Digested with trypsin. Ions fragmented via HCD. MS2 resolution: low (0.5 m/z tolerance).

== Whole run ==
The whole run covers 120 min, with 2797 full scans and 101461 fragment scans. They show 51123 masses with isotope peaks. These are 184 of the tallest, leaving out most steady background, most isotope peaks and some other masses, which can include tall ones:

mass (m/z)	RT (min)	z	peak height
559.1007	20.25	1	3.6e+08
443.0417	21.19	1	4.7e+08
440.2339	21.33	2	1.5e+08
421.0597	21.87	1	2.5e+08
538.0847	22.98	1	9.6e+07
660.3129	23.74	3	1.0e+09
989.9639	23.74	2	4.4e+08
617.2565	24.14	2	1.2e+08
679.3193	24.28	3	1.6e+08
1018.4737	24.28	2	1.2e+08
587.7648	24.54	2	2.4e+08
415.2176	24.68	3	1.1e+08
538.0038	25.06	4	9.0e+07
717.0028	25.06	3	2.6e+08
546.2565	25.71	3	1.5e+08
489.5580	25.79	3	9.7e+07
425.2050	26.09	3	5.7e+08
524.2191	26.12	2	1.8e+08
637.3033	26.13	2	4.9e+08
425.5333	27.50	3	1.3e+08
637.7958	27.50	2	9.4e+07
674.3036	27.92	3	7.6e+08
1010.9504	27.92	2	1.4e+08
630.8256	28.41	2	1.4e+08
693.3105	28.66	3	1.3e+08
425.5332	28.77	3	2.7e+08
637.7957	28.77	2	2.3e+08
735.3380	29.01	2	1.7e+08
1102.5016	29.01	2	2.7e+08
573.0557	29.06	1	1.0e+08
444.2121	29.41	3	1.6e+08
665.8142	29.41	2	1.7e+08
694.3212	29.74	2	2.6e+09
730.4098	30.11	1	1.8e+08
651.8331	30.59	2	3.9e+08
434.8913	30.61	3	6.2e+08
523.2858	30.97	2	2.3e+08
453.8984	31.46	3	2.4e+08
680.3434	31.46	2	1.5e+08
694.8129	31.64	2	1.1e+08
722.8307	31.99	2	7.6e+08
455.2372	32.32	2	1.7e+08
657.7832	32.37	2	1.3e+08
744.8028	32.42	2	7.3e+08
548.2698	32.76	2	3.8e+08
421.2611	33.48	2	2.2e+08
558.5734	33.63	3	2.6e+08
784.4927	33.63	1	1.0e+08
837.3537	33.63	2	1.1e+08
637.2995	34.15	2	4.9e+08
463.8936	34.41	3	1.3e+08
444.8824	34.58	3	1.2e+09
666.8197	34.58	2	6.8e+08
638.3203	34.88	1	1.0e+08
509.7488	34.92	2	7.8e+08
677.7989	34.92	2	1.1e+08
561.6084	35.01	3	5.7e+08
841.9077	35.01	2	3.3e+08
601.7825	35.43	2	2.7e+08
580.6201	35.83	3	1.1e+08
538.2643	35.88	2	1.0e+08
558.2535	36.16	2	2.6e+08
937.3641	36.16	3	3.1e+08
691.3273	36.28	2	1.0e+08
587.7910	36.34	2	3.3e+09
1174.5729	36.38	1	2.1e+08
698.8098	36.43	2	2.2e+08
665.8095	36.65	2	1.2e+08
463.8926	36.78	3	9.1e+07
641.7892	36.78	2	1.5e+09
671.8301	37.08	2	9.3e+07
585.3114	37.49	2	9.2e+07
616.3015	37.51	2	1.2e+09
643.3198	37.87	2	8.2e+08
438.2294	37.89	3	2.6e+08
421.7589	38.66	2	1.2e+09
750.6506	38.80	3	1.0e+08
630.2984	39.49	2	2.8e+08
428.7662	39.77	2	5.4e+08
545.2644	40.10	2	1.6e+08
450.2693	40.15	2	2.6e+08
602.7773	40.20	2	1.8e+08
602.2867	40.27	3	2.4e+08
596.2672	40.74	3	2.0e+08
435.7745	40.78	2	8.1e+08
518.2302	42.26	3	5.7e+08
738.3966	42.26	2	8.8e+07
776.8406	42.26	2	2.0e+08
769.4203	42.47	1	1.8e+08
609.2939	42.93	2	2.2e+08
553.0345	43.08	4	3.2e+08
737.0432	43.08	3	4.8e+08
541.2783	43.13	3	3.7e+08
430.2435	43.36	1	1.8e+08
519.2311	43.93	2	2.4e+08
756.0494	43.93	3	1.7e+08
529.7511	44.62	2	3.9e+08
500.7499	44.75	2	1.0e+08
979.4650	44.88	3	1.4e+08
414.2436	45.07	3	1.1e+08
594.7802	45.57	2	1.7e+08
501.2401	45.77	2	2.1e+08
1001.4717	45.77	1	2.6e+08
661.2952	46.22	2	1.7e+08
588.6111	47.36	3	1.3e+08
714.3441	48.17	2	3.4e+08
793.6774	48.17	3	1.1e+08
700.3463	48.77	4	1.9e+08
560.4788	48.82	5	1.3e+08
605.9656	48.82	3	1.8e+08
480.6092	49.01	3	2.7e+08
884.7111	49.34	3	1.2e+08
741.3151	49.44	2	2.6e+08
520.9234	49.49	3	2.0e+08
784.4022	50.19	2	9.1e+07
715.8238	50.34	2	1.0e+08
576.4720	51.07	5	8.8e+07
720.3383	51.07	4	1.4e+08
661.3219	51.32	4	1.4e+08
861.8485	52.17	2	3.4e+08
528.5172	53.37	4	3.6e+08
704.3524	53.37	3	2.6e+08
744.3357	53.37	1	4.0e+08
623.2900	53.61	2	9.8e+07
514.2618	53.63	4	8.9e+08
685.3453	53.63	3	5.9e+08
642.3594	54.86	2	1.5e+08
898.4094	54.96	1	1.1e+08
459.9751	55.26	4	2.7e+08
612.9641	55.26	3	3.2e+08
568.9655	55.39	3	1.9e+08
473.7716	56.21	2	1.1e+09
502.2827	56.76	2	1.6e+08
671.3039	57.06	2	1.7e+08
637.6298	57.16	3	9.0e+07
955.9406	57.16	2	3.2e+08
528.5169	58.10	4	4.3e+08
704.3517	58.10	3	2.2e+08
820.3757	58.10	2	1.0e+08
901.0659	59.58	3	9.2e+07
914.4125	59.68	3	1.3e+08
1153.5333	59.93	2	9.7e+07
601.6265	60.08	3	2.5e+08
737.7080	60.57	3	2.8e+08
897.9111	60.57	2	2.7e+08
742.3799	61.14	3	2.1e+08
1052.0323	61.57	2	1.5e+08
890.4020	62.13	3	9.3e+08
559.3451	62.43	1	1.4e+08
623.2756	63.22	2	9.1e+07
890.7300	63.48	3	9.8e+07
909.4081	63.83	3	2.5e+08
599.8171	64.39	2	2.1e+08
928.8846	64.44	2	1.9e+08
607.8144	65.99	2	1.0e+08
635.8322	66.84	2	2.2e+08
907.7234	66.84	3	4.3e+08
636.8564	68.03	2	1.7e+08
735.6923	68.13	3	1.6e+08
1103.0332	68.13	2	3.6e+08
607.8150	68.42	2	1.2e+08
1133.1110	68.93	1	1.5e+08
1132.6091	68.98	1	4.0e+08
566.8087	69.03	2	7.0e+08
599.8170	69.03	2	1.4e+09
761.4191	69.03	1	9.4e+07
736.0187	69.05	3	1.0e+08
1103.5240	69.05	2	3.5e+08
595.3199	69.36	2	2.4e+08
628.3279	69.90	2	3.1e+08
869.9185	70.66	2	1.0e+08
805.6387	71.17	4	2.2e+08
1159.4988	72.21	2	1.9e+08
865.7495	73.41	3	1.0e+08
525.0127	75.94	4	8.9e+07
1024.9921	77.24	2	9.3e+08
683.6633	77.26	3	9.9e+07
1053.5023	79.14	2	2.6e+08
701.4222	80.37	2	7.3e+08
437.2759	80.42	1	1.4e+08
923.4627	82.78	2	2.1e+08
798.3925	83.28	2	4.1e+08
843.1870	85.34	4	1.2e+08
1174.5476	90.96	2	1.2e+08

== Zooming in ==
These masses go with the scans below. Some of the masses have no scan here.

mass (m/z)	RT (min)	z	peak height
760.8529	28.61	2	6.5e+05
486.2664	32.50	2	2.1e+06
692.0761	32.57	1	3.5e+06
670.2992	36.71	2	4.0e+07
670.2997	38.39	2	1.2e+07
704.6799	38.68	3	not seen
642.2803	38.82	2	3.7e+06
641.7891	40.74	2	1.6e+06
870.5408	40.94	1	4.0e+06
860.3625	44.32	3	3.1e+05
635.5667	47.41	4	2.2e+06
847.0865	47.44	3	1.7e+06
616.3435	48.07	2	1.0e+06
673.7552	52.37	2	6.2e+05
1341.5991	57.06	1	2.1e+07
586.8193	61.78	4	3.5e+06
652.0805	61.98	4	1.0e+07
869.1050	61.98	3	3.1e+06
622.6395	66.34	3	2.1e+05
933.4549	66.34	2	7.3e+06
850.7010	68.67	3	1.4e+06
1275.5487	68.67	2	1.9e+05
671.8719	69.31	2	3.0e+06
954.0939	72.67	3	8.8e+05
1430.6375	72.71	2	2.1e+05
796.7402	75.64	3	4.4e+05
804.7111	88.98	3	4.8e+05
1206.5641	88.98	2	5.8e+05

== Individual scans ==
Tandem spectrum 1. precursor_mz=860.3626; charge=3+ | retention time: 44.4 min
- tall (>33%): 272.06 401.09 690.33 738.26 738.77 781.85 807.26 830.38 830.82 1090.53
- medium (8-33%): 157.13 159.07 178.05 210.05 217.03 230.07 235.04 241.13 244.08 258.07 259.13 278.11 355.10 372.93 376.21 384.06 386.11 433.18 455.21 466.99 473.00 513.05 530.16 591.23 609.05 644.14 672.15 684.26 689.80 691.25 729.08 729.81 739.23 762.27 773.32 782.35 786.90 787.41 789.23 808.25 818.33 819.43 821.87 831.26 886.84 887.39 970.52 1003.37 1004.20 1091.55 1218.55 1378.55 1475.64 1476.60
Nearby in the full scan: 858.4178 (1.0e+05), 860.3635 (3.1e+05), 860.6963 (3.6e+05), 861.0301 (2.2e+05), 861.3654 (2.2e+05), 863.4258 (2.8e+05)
Peak assignments: 376.21 y4; 433.18 y5; 690.33 y7; 818.33 y8; 1003.37 y10; 1090.53 y11; 1378.55 y13; 689.80 y13^2; 1475.64 y14; 738.26 y14^2; 781.85 y15^2; 830.38 y16^2; 886.84 y17^2; 684.26 y19^3; 272.06 b2; 401.09 b3; 530.16 b4; 644.14 b5; 807.26 b6; 157.13 y1-H2O; 384.06 b3-NH3; 513.05 b4-NH3; 244.08 a2; 789.23 b6-H2O or b13^2; 1218.55 y12 or y22^2; 691.25 y7 iso1; 808.25 b6 iso1; 819.43 y8 iso1; 1004.20 y10 iso1; 1091.55 y11 iso1; 1476.60 y14 iso1
Top hit: C[Pyro-carbamidomethyl]QEENYLPSPC[Carbamidomethyl]QSGQKPC[Carbamidomethyl]GSGGR
ID confidence: 75%
Other contenders: something else (25%)

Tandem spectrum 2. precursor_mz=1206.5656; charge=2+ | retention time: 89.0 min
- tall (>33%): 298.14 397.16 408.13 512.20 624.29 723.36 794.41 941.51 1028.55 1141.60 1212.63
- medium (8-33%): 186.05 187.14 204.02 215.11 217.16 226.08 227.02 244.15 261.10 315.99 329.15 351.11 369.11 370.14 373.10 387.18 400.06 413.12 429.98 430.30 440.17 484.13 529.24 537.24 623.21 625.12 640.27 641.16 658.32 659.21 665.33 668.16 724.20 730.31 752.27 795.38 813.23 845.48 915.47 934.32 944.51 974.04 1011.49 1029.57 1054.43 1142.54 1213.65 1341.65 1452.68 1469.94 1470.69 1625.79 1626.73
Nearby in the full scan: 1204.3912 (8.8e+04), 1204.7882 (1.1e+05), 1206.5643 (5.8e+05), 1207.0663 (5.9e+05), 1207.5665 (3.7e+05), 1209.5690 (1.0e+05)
Peak assignments: 261.10 y2; 408.13 y3; 537.24 y4; 624.29 y5; 723.36 y6; 794.41 y7; 941.51 y8; 1028.55 y9; 1141.60 y10; 1212.63 y11; 1341.65 y12; 1625.79 y15; 315.99 b3; 529.24 b5; 658.32 b6; 244.15 y2-NH3; 1011.49 y9-NH3; 1452.68 y13-NH3; 298.14 b3-H2O; 397.16 b4-H2O; 512.20 b5-NH3; 640.27 b6-H2O; 1054.43 b10-NH3; 387.18 a4; 915.47 a9; 625.12 y5 iso1; 724.20 y6 iso1; 795.38 y7 iso1; 1029.57 y9 iso1; 1142.54 y10 iso1; 1213.65 y11 iso1; 1626.73 y15 iso1
Top hit: EADVNEEGVQEALSFAVSEFNK
ID confidence: 99%

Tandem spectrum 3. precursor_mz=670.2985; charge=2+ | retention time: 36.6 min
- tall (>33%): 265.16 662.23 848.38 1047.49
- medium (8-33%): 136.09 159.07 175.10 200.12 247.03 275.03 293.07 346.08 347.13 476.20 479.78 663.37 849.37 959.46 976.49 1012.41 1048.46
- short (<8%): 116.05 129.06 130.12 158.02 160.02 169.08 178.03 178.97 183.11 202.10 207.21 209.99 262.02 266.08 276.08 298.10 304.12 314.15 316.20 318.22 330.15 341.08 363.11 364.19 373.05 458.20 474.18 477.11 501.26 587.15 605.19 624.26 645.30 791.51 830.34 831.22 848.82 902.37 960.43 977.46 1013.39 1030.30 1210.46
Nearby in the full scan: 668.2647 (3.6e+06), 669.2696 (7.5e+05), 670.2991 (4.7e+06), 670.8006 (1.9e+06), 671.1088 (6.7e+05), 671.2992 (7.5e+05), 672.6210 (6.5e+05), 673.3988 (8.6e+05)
Peak assignments: 175.10 y1; 347.13 y3; 476.20 y4; 662.23 y5; 848.38 y6; 976.49 y7; 1047.49 y8; 1210.46 y9; 293.07 b2; 158.02 y1-NH3; 330.15 y3-NH3; 458.20 y4-H2O; 645.30 y5-NH3; 830.34 y6-H2O; 959.46 y7-NH3; 479.78 y7-H2O^2; 275.03 b2-H2O; 346.08 b3-H2O; 474.18 b4-H2O; 265.16 a2; 136.09 immonium Y; 159.07 immonium W; 477.11 y4 iso1; 663.37 y5 iso1; 960.43 y7-NH3 iso1; 977.46 y7 iso1; 1048.46 y8 iso1
Top hit: EYAQWE[Carbamidomethyl]EATR
ID confidence: 75%
Other contenders: something else (25%)

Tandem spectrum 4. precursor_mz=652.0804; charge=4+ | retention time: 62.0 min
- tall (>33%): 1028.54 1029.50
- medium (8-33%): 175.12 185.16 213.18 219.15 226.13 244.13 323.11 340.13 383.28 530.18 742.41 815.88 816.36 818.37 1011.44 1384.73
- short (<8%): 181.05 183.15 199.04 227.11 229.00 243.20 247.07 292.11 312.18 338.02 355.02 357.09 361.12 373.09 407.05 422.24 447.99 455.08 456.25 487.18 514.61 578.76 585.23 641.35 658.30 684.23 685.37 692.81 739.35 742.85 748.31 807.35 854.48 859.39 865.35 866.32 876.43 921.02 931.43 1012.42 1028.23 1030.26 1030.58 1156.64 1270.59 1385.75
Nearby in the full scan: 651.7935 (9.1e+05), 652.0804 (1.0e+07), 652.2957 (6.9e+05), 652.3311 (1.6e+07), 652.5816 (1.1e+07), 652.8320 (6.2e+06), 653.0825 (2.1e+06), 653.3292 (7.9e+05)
Peak assignments: 175.12 y1; 312.18 y2; 383.28 y3; 530.18 y4; 658.30 y5; 818.37 y6; 931.43 y7; 1028.54 y8; 1156.64 y9; 1270.59 y10; 1384.73 y11; 692.81 y11^2; 742.41 y12^2; 815.88 y13^2; 213.18 b2; 585.23 b5; 748.31 b6; 876.43 b7; 641.35 y5-NH3; 859.39 b7-NH3; 185.16 a2; 1011.44 y16^2 or y8-NH3; 1029.50 y8 iso1; 1385.75 y11 iso1
Top hit: VLENEYQVFVNNKPIC[Carbamidomethyl]QFAHR
ID confidence: 99%

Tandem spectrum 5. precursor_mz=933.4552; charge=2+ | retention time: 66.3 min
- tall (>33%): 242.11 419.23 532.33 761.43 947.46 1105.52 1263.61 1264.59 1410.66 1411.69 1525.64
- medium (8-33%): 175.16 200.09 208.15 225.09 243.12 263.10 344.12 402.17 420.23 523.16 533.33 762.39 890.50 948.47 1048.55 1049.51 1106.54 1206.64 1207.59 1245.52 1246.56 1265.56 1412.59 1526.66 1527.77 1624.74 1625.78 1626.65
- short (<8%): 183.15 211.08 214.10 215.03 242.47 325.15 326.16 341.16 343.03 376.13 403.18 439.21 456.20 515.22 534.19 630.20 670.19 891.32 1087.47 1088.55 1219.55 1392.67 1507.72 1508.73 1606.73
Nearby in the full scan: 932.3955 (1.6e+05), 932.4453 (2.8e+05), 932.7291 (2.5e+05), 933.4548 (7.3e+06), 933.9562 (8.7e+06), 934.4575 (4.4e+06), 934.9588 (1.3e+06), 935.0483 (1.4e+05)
Peak assignments: 175.16 y1; 419.23 y3; 532.33 y4; 890.50 y8; 947.46 y9; 1048.55 y10; 1105.52 y11; 1206.64 y12; 1263.61 y13; 1410.66 y14; 1525.64 y15; 1624.74 y16; 242.11 b2; 341.16 b3; 456.20 b4; 1219.55 b13; 402.17 y3-NH3; 515.22 y4-NH3; 1245.52 y13-H2O; 1392.67 y14-H2O; 1507.72 y15-H2O; 1508.73 y15-NH3; 1606.73 y16-H2O; 225.09 b2-NH3; 439.21 b4-NH3; 214.10 a2; 761.43 y7 or b7; 403.18 y3-NH3 iso1; 420.23 y3 iso1; 533.33 y4 iso1; 891.32 y8 iso1; 948.47 y9 iso1; 1049.51 y10 iso1; 1106.54 y11 iso1; 1207.59 y12 iso1; 1264.59 y13 iso1; 1411.69 y14 iso1; 1526.66 y15 iso1; 1625.78 y16 iso1
Top hit: LQVDFGTGTGEGGDIPFR
ID confidence: 99%

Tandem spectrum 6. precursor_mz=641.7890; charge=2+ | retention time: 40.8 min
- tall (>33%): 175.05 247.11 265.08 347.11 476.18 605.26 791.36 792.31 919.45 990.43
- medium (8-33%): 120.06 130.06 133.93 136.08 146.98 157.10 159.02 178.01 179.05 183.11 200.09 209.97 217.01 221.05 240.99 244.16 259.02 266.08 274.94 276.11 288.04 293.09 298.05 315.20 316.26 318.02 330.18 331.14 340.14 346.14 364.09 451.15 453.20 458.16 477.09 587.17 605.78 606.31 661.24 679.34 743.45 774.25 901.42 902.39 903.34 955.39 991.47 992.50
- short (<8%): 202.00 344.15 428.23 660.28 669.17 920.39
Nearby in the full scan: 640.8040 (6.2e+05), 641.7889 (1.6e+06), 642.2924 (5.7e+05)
Peak assignments: 175.05 y1; 276.11 y2; 347.11 y3; 476.18 y4; 605.26 y5; 791.36 y6; 919.45 y7; 990.43 y8; 293.09 b2; 364.09 b3; 157.10 y1-H2O; 330.18 y3-NH3; 458.16 y4-H2O; 901.42 y7-H2O; 902.39 y7-NH3; 346.14 b3-H2O; 660.28 b5-H2O; 661.24 b5-NH3; 265.08 a2; 136.08 immonium Y; 159.02 immonium W; 477.09 y4 iso1; 792.31 y6 iso1; 920.39 y7 iso1; 991.47 y8 iso1
Top hit: EYAQWEEATR
ID confidence: 99%

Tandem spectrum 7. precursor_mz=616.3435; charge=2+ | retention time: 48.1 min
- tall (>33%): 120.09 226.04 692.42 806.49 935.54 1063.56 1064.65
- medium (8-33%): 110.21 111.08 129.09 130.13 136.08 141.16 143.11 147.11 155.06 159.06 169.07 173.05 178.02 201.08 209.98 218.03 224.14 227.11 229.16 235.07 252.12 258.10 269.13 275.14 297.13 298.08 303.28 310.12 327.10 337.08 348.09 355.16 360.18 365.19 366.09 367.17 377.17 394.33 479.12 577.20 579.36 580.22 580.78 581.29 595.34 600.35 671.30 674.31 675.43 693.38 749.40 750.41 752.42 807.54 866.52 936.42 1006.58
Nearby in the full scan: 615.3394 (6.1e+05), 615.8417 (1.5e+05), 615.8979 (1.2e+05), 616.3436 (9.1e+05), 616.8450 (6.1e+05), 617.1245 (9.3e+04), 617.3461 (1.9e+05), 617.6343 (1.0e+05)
Peak assignments: 229.16 y2; 595.34 y5; 692.42 y6; 749.40 y7; 806.49 y8; 935.54 y9; 1006.58 y10; 1063.56 y11; 580.78 y12^2; 169.07 b2; 226.04 b3; 297.13 b4; 675.43 y6-NH3; 141.16 a2; 269.13 a4; 693.38 y6 iso1; 750.41 y7 iso1; 807.54 y8 iso1; 936.42 y9 iso1; 1064.65 y11 iso1
Top hit: APGAEGGPPLRPL
ID confidence: 99%

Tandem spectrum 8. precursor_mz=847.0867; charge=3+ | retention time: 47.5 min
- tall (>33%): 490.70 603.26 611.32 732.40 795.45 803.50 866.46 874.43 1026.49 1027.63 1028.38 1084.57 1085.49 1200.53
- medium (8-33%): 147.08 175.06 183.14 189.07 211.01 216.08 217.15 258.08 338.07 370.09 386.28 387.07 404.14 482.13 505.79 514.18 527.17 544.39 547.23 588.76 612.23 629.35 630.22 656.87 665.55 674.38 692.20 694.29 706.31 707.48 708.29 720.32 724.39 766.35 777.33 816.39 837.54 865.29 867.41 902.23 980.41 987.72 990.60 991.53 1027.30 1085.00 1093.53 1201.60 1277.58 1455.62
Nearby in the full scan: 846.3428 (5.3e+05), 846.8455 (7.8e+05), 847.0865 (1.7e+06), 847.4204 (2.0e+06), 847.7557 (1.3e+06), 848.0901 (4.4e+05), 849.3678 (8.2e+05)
Peak assignments: 147.08 y1; 404.14 y3; 603.26 y5; 732.40 y6; 803.50 y7; 874.43 y8; 1084.57 y10; 216.08 b2; 386.28 b4; 629.35 b7; 766.35 b8; 980.41 b10; 490.70 b10^2; 1093.53 b11; 547.23 b11^2; 1455.62 b14; 777.33 b15^2; 611.32 b7-H2O; 514.18 b6 or y4-H2O; 612.23 b7-H2O iso1
Top hit: KSAVAGDHVDLTTC[Carbamidomethyl]PLAAEAQQEK
ID confidence: 99%

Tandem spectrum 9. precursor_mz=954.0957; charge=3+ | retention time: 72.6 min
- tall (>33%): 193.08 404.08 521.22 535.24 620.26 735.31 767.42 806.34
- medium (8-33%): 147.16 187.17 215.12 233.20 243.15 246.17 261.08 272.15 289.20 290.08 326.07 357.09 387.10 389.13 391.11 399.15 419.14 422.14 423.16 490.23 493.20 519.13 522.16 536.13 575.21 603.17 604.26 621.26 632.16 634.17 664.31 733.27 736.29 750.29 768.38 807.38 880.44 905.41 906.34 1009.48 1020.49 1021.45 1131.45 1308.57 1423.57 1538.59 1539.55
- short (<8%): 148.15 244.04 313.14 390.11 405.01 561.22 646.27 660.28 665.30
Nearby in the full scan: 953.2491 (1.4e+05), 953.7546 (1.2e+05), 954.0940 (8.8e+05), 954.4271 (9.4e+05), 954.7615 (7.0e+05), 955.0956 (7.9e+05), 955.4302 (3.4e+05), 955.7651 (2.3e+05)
Peak assignments: 147.16 y1; 246.17 y2; 535.24 y4; 664.31 y5; 735.31 y6; 806.34 y7; 905.41 y8; 1020.49 y9; 1308.57 y11; 1423.57 y12; 1538.59 y13; 422.14 b3; 521.22 b4; 261.08 b4^2; 620.26 b5; 767.42 b6; 880.44 b7; 1009.48 b8; 646.27 y5-H2O; 1131.45 y10-NH3; 290.08 b2-H2O; 750.29 b6-NH3; 193.08 a1; 493.20 a4; 404.08 b3-H2O or y7^2; 423.16 b3 iso1; 522.16 b4 iso1; 536.13 y4 iso1; 621.26 b5 iso1; 665.30 y5 iso1; 736.29 y6 iso1; 768.38 b6 iso1; 807.38 y7 iso1; 906.34 y8 iso1; 1021.45 y9 iso1; 1539.55 y13 iso1
Top hit: [Carbamidomethyl]-YSNVVFLEVDVDDC[Carbamidomethyl]QDVAAEC[Carbamidomethyl]EVK
ID confidence: 75%
Other contenders: something else (25%)

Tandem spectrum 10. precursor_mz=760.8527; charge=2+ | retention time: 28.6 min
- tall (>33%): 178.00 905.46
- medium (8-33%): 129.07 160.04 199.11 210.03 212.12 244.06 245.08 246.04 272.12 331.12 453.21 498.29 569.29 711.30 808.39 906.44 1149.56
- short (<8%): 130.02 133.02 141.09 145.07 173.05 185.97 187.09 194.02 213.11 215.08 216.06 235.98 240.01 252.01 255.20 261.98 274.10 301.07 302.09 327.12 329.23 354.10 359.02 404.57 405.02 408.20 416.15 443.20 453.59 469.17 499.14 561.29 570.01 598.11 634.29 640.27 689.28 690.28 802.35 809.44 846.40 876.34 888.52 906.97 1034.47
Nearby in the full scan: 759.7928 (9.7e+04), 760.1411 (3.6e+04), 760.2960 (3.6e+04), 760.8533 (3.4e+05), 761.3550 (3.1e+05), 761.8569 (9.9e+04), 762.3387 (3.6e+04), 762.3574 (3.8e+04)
Peak assignments: 272.12 y2; 498.29 y4; 569.29 y5; 640.27 y6; 711.30 y7; 808.39 y8; 905.46 y9; 453.21 y9^2; 1034.47 y10; 1149.56 y11; 129.07 b2; 185.97 b3; 255.20 y2-NH3; 888.52 y9-NH3; 354.10 b5-H2O; 469.17 b6-H2O; 598.11 b7-H2O; 215.08 a4; 499.14 y4 iso1; 809.44 y8 iso1; 906.44 y9 iso1
Top hit: GAGGEDEPPAAAPEPR
ID confidence: 99%

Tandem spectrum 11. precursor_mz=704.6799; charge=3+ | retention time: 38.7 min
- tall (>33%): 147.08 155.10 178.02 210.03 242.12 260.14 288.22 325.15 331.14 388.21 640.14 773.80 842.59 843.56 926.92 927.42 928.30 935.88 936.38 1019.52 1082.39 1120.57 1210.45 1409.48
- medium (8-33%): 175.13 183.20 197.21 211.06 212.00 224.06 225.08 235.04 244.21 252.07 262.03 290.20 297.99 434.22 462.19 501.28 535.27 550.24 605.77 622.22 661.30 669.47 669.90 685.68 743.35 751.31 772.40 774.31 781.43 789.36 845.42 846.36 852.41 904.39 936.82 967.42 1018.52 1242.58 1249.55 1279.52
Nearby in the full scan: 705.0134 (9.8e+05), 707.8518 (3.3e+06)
Peak assignments: 147.08 y1; 260.14 y2; 331.14 y3; 388.21 y4; 501.28 y5; 661.30 y6; 789.36 y7; 904.39 y8; 1019.52 y9; 1120.57 y10; 1249.55 y11; 1409.48 y12; 773.80 y13^2; 936.38 y16^2; 242.12 b2; 926.92 b16^2; 772.40 y7-NH3; 224.06 b2-H2O; 225.08 b2-NH3; 845.42 b7-H2O; 846.36 b7-NH3
Top hit: LKPLNHC[Carbamidomethyl]ETDDQC[Carbamidomethyl]IGALK
ID confidence: 99%

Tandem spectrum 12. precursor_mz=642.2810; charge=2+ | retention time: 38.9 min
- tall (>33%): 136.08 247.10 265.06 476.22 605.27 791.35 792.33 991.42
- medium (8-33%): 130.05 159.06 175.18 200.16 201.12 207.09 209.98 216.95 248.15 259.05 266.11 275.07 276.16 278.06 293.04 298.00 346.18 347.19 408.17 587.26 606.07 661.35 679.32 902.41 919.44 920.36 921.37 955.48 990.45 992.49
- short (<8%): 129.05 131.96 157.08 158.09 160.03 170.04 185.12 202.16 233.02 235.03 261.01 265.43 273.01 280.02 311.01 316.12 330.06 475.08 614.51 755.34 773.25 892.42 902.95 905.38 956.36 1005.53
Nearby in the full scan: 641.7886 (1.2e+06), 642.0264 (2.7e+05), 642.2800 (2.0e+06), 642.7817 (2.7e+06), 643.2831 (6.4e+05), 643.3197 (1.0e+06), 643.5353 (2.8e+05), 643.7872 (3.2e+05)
Compared with scan 6, the neutral mass is about 0.98 Da heavier. The peaks in common include scan 6's b2, y1, y2, y3, y4, y5 and y6.
Peak assignments: 175.18 y1; 276.16 y2; 347.19 y3; 476.22 y4; 605.27 y5; 791.35 y6; 920.36 y7; 991.42 y8; 293.04 b2; 679.32 b5; 157.08 y1-H2O; 158.09 y1-NH3; 259.05 y2-NH3; 330.06 y3-NH3; 587.26 y5-H2O; 773.25 y6-H2O; 902.41 y7-H2O; 275.07 b2-H2O; 346.18 b3-H2O; 475.08 b4-H2O; 990.45 b8-H2O; 265.06 a2; 136.08 immonium Y; 159.06 immonium W; 792.33 y6 iso1; 921.37 y7 iso1; 992.49 y8 iso1
Top hit: EYAQ[Deamidated]WEEATR
ID confidence: 99%

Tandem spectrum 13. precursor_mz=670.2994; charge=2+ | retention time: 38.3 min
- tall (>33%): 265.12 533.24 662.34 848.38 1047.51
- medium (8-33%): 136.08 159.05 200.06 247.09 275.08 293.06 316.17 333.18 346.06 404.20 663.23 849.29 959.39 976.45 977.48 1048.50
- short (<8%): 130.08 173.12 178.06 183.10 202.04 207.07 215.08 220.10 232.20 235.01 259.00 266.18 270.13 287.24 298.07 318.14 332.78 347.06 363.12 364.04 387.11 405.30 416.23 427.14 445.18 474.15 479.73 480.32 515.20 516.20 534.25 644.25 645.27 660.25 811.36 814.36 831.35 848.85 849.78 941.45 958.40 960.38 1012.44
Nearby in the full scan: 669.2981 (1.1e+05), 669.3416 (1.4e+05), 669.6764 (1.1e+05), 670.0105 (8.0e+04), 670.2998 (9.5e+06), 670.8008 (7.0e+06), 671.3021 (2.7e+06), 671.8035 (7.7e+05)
Peak assignments: none made
Top hit: no reliable match

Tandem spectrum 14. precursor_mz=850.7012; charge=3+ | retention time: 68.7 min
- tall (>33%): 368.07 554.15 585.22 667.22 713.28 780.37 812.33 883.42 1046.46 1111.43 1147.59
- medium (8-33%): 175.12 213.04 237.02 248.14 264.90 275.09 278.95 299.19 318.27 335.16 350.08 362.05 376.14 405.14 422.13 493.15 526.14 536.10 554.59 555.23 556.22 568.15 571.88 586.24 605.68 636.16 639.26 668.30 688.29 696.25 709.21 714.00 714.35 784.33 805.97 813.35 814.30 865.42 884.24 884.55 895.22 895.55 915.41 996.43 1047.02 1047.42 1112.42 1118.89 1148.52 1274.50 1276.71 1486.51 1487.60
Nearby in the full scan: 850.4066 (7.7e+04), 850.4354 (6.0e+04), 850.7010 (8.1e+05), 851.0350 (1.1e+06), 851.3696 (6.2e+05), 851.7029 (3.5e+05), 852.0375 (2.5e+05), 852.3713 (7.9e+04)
Peak assignments: 175.12 y1; 335.16 y2; 422.13 y3; 585.22 y4; 713.28 y5; 812.33 y6; 883.42 y7; 1046.46 y8; 1147.59 y9; 368.07 b3; 554.15 b4; 667.22 b5; 780.37 b6; 895.22 b7; 996.43 b8; 1111.43 b9; 1274.50 b10; 405.14 y3-NH3; 568.15 y4-NH3; 696.25 y5-NH3; 865.42 y7-H2O; 213.04 b2-H2O; 350.08 b3-H2O; 536.10 b4-H2O; 526.14 a4; 639.26 a5 or y10^2; 586.24 y4 iso1; 668.30 b5 iso1; 813.35 y6 iso1; 884.24 y7 iso1; 1112.42 b9 iso1; 1148.52 y9 iso1
Top hit: DDHWIIDTDYETYAVQYSC[Carbamidomethyl]R
ID confidence: 99%

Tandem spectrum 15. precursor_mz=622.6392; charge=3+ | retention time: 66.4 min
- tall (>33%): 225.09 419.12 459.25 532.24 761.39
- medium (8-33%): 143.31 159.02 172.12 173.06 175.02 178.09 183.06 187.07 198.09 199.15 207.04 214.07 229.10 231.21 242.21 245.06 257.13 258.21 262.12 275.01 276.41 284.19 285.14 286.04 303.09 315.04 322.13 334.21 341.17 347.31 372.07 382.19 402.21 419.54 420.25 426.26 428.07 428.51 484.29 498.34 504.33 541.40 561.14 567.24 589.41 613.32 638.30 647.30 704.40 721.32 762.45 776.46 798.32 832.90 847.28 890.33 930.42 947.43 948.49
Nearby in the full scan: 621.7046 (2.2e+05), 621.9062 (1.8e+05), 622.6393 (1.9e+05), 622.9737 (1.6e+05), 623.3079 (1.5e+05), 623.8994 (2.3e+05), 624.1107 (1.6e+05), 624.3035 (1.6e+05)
Same neutral mass as scan 5, at another charge and at about the same time. Recurring here: that scan's b2, b3, y1, y3, y4, y8 and y9.
Peak assignments: 175.02 y1; 322.13 y2; 419.12 y3; 532.24 y4; 647.30 y5; 704.40 y6; 890.33 y8; 947.43 y9; 242.21 b2; 341.17 b3; 402.21 y3-NH3; 225.09 b2-NH3; 214.07 a2; 761.39 y7 or b7
Top hit: LQVDFGTGTGEGGDIPFR
ID confidence: 99%

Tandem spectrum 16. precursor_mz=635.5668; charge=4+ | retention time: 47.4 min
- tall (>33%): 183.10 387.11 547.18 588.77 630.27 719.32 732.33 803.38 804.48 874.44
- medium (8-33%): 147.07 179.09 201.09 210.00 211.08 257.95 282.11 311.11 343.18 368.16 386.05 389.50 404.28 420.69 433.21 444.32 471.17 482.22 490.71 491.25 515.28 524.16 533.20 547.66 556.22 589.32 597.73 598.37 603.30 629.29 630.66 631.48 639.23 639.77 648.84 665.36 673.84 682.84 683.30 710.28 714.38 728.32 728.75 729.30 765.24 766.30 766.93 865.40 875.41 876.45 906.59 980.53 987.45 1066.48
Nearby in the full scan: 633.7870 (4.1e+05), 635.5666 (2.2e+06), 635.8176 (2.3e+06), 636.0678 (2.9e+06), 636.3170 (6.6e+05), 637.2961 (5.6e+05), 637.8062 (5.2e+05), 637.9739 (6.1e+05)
Same neutral mass as scan 8, at another charge and at about the same time. Shared peaks include scan 8's b10^2, b11^2, y1, y3, y5, y6, y7 and y8.
Peak assignments: 147.07 y1; 404.28 y3; 603.30 y5; 732.33 y6; 803.38 y7; 874.44 y8; 987.45 y9; 629.29 b7; 865.40 b9; 980.53 b10; 490.71 b10^2; 547.18 b11^2; 728.32 b14^2; 515.28 y4-NH3; 714.38 y6-H2O; 588.77 b12-H2O^2; 804.48 y7 iso1; 875.41 y8 iso1
Top hit: KSAVAGDHVDLTTC[Carbamidomethyl]PLAAEAQQEK
ID confidence: 99%

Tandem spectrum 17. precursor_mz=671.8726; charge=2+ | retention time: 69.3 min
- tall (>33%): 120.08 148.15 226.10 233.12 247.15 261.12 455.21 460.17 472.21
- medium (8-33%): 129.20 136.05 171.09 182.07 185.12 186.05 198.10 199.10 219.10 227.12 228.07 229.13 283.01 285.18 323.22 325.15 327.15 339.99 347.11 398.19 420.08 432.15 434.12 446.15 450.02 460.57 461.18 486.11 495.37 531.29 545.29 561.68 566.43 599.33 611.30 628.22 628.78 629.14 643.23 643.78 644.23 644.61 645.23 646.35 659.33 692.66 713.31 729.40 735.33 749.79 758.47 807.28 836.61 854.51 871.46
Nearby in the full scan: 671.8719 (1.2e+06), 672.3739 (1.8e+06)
Peak assignments: 148.15 y1; 247.15 y2; 472.21 y4; 261.12 b2; 545.29 b5; 871.46 b8; 229.13 y2-H2O; 455.21 y4-NH3; 854.51 b8-NH3; 233.12 a2; 120.08 immonium F
Top hit: LFVGQVLNPQVE
ID confidence: 98%

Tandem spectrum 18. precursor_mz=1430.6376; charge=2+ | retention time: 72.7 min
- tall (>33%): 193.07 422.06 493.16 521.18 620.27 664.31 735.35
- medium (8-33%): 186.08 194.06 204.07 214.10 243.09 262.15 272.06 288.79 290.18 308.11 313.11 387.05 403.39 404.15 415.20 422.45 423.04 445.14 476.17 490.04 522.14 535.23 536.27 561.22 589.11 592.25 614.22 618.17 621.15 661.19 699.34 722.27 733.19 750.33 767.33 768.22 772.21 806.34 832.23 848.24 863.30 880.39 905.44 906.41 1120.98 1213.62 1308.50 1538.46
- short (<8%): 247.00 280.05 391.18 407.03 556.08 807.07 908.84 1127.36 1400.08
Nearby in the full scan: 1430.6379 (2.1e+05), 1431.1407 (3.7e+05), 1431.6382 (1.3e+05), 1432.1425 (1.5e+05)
Peak assignments: 535.23 y4; 664.31 y5; 735.35 y6; 806.34 y7; 905.44 y8; 1308.50 y11; 1538.46 y13; 1120.98 y19^2; 308.11 b2; 422.06 b3; 521.18 b4; 620.27 b5; 767.33 b6; 880.39 b7; 290.18 b2-H2O; 404.15 b3-H2O; 750.33 b6-NH3; 193.07 a1; 280.05 a2; 493.16 a4; 592.25 a5; 522.14 b4 iso1; 536.27 y4 iso1; 621.15 b5 iso1; 906.41 y8 iso1
Top hit: [Carbamidomethyl]-YSNVVFLEVDVDDC[Carbamidomethyl]QDVAAEC[Carbamidomethyl]EVK
ID confidence: 75%
Other contenders: something else (25%)

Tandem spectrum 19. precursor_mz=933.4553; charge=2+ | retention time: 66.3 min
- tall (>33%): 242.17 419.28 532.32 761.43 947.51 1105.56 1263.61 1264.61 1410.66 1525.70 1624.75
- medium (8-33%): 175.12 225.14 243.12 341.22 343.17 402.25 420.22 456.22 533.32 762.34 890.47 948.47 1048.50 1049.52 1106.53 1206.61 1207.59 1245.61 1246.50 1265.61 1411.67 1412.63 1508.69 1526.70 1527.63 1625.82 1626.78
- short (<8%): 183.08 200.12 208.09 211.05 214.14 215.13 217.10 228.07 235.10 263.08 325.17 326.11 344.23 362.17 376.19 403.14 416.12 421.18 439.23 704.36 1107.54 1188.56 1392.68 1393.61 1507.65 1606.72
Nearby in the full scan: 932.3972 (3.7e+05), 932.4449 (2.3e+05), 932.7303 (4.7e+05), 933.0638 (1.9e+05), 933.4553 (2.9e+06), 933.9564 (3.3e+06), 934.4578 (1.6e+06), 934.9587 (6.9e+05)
Same precursor as scan 5 and at about the same time. Shared peaks include scan 5's y9, y10, y11, y12, y13, y14, y15 and y16.
Peak assignments: 175.12 y1; 419.28 y3; 532.32 y4; 704.36 y6; 890.47 y8; 947.51 y9; 1048.50 y10; 1105.56 y11; 1206.61 y12; 1263.61 y13; 1410.66 y14; 1525.70 y15; 1624.75 y16; 242.17 b2; 341.22 b3; 456.22 b4; 402.25 y3-NH3; 1188.56 y12-H2O; 1245.61 y13-H2O; 1392.68 y14-H2O; 1507.65 y15-H2O; 1508.69 y15-NH3; 1606.72 y16-H2O; 225.14 b2-NH3; 439.23 b4-NH3; 214.14 a2; 761.43 y7 or b7; 403.14 y3-NH3 iso1; 420.22 y3 iso1; 533.32 y4 iso1; 948.47 y9 iso1; 1049.52 y10 iso1; 1106.53 y11 iso1; 1207.59 y12 iso1; 1246.50 y13-H2O iso1; 1264.61 y13 iso1; 1411.67 y14 iso1; 1625.82 y16 iso1
Top hit: LQVDFGTGTGEGGDIPFR
ID confidence: 99%

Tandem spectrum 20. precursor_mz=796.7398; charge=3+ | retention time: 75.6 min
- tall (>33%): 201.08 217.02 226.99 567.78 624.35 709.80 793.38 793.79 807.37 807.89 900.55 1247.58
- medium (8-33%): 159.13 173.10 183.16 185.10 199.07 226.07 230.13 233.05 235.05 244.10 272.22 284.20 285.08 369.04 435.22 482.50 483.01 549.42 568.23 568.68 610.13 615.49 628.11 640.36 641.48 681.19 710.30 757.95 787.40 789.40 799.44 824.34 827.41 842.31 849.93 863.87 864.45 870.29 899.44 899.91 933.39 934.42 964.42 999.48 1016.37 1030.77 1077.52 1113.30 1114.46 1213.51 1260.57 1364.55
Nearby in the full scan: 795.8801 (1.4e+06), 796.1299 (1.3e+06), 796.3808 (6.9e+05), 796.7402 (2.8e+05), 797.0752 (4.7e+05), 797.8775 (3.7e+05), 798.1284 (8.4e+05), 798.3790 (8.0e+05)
Peak assignments: 235.05 y2; 827.41 b7; 964.42 b8; 483.01 b8^2; 567.78 b10^2; 1247.58 b11; 624.35 b11^2; 709.80 b13^2; 757.95 b14^2; 807.37 b15^2; 863.87 b16^2; 899.91 b17^2; 999.48 b19^2; 615.49 b11-H2O^2; 681.19 b12^2 or b6-NH3; 1077.52 b9 or b21^2
Top hit: ERGPEEEHLGILGPVIAAEVGDT
ID confidence: 99%

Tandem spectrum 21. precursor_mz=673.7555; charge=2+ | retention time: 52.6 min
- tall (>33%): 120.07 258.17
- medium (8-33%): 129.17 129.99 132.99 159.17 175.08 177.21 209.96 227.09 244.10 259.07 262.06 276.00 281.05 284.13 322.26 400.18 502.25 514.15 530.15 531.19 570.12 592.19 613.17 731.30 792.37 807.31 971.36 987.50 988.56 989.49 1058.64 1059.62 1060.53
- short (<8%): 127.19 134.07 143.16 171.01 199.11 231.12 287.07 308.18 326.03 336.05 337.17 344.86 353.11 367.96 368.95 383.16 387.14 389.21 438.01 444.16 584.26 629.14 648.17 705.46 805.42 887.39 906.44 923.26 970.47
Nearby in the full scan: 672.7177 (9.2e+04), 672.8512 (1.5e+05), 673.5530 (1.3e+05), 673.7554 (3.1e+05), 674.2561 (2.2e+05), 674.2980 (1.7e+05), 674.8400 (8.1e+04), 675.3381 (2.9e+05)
Peak assignments: 281.05 y2; 326.03 b3; 383.16 b4; 530.15 b5; 906.44 b8; 308.18 b3-H2O; 613.17 b6-H2O; 120.07 immonium F
Top hit: VPEGFTC[Carbamidomethyl]DC[Carbamidomethyl]FD
ID confidence: 85%
Other contenders: something else (15%)

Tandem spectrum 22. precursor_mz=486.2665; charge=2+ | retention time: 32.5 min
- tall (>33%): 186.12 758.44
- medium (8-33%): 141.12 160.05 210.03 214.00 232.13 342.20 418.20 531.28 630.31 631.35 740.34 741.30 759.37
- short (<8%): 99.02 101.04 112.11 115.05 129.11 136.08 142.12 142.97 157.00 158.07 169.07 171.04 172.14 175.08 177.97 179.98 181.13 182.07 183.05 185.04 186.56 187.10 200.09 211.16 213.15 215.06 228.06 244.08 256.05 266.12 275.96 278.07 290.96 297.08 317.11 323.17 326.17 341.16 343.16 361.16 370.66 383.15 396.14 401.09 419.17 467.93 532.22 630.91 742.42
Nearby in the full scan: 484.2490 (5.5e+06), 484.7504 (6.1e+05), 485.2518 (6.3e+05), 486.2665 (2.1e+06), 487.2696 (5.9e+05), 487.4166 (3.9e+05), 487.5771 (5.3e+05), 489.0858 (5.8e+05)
Peak assignments: 175.08 y1; 232.13 y2; 361.16 y3; 418.20 y4; 210.03 y4^2; 531.28 y5; 630.31 y6; 758.44 y7; 115.05 b1; 214.00 b2; 342.20 b3; 740.34 b7; 158.07 y1-NH3; 741.30 y7-NH3; 186.12 a2; 419.17 y4 iso1; 532.22 y5 iso1; 742.42 y7-NH3 iso1; 759.37 y7 iso1
Top hit: [Carbamidomethyl]-GVQVLGEGR
ID confidence: 90%

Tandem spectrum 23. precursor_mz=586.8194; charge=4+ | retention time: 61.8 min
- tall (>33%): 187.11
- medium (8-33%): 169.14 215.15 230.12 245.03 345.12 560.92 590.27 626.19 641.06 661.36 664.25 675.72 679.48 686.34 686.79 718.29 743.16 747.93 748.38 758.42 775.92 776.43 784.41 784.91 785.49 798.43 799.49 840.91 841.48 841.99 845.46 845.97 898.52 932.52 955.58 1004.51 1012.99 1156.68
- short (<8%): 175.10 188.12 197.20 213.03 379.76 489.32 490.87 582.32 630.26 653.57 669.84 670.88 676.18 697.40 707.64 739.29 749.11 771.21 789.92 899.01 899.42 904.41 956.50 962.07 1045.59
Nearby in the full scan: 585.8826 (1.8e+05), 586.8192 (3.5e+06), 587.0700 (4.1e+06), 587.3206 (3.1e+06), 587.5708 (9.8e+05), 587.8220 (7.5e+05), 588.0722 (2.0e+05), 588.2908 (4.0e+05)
Peak assignments: 175.10 y1; 187.11 y3^2; 590.27 y10^2; 641.06 y11^2; 747.93 y13^2; 798.43 y14^2; 748.38 b5; 1045.59 b8-H2O; 630.26 b10-H2O^2
Top hit: WLWDFTITTLALTFLFQAR isolated at M+1
ID confidence: 25%
Other contenders: something else (75%)

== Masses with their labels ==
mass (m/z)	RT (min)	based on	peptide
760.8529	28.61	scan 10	GAGGEDEPPAAAPEPR
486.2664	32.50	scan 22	[Carbamidomethyl]-GVQVLGEGR
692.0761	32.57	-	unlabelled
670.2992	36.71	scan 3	EYAQWE[Carbamidomethyl]EATR (uncertain)
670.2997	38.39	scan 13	unlabelled
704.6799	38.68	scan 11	LKPLNHC[Carbamidomethyl]ETDDQC[Carbamidomethyl]IGALK
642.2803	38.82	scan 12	EYAQ[Deamidated]WEEATR
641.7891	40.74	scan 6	EYAQWEEATR
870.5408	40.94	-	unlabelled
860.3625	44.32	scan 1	C[Pyro-carbamidomethyl]QEENYLPSPC[Carbamidomethyl]QSGQKPC[Carbamidomethyl]GSGGR (uncertain)
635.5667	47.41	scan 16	KSAVAGDHVDLTTC[Carbamidomethyl]PLAAEAQQEK
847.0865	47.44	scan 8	KSAVAGDHVDLTTC[Carbamidomethyl]PLAAEAQQEK
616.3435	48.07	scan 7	APGAEGGPPLRPL
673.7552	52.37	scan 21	VPEGFTC[Carbamidomethyl]DC[Carbamidomethyl]FD
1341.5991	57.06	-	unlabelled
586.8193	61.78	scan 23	WLWDFTITTLALTFLFQAR isolated at M+1 (only a guess)
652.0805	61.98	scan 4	VLENEYQVFVNNKPIC[Carbamidomethyl]QFAHR
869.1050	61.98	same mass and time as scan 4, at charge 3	VLENEYQVFVNNKPIC[Carbamidomethyl]QFAHR
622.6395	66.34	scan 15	LQVDFGTGTGEGGDIPFR
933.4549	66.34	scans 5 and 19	LQVDFGTGTGEGGDIPFR
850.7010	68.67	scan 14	DDHWIIDTDYETYAVQYSC[Carbamidomethyl]R
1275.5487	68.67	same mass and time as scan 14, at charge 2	DDHWIIDTDYETYAVQYSC[Carbamidomethyl]R
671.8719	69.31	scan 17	LFVGQVLNPQVE
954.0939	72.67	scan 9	[Carbamidomethyl]-YSNVVFLEVDVDDC[Carbamidomethyl]QDVAAEC[Carbamidomethyl]EVK (uncertain)
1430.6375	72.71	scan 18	[Carbamidomethyl]-YSNVVFLEVDVDDC[Carbamidomethyl]QDVAAEC[Carbamidomethyl]EVK (uncertain)
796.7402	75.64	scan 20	ERGPEEEHLGILGPVIAAEVGDT
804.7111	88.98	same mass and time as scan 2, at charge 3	EADVNEEGVQEALSFAVSEFNK
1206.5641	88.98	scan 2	EADVNEEGVQEALSFAVSEFNK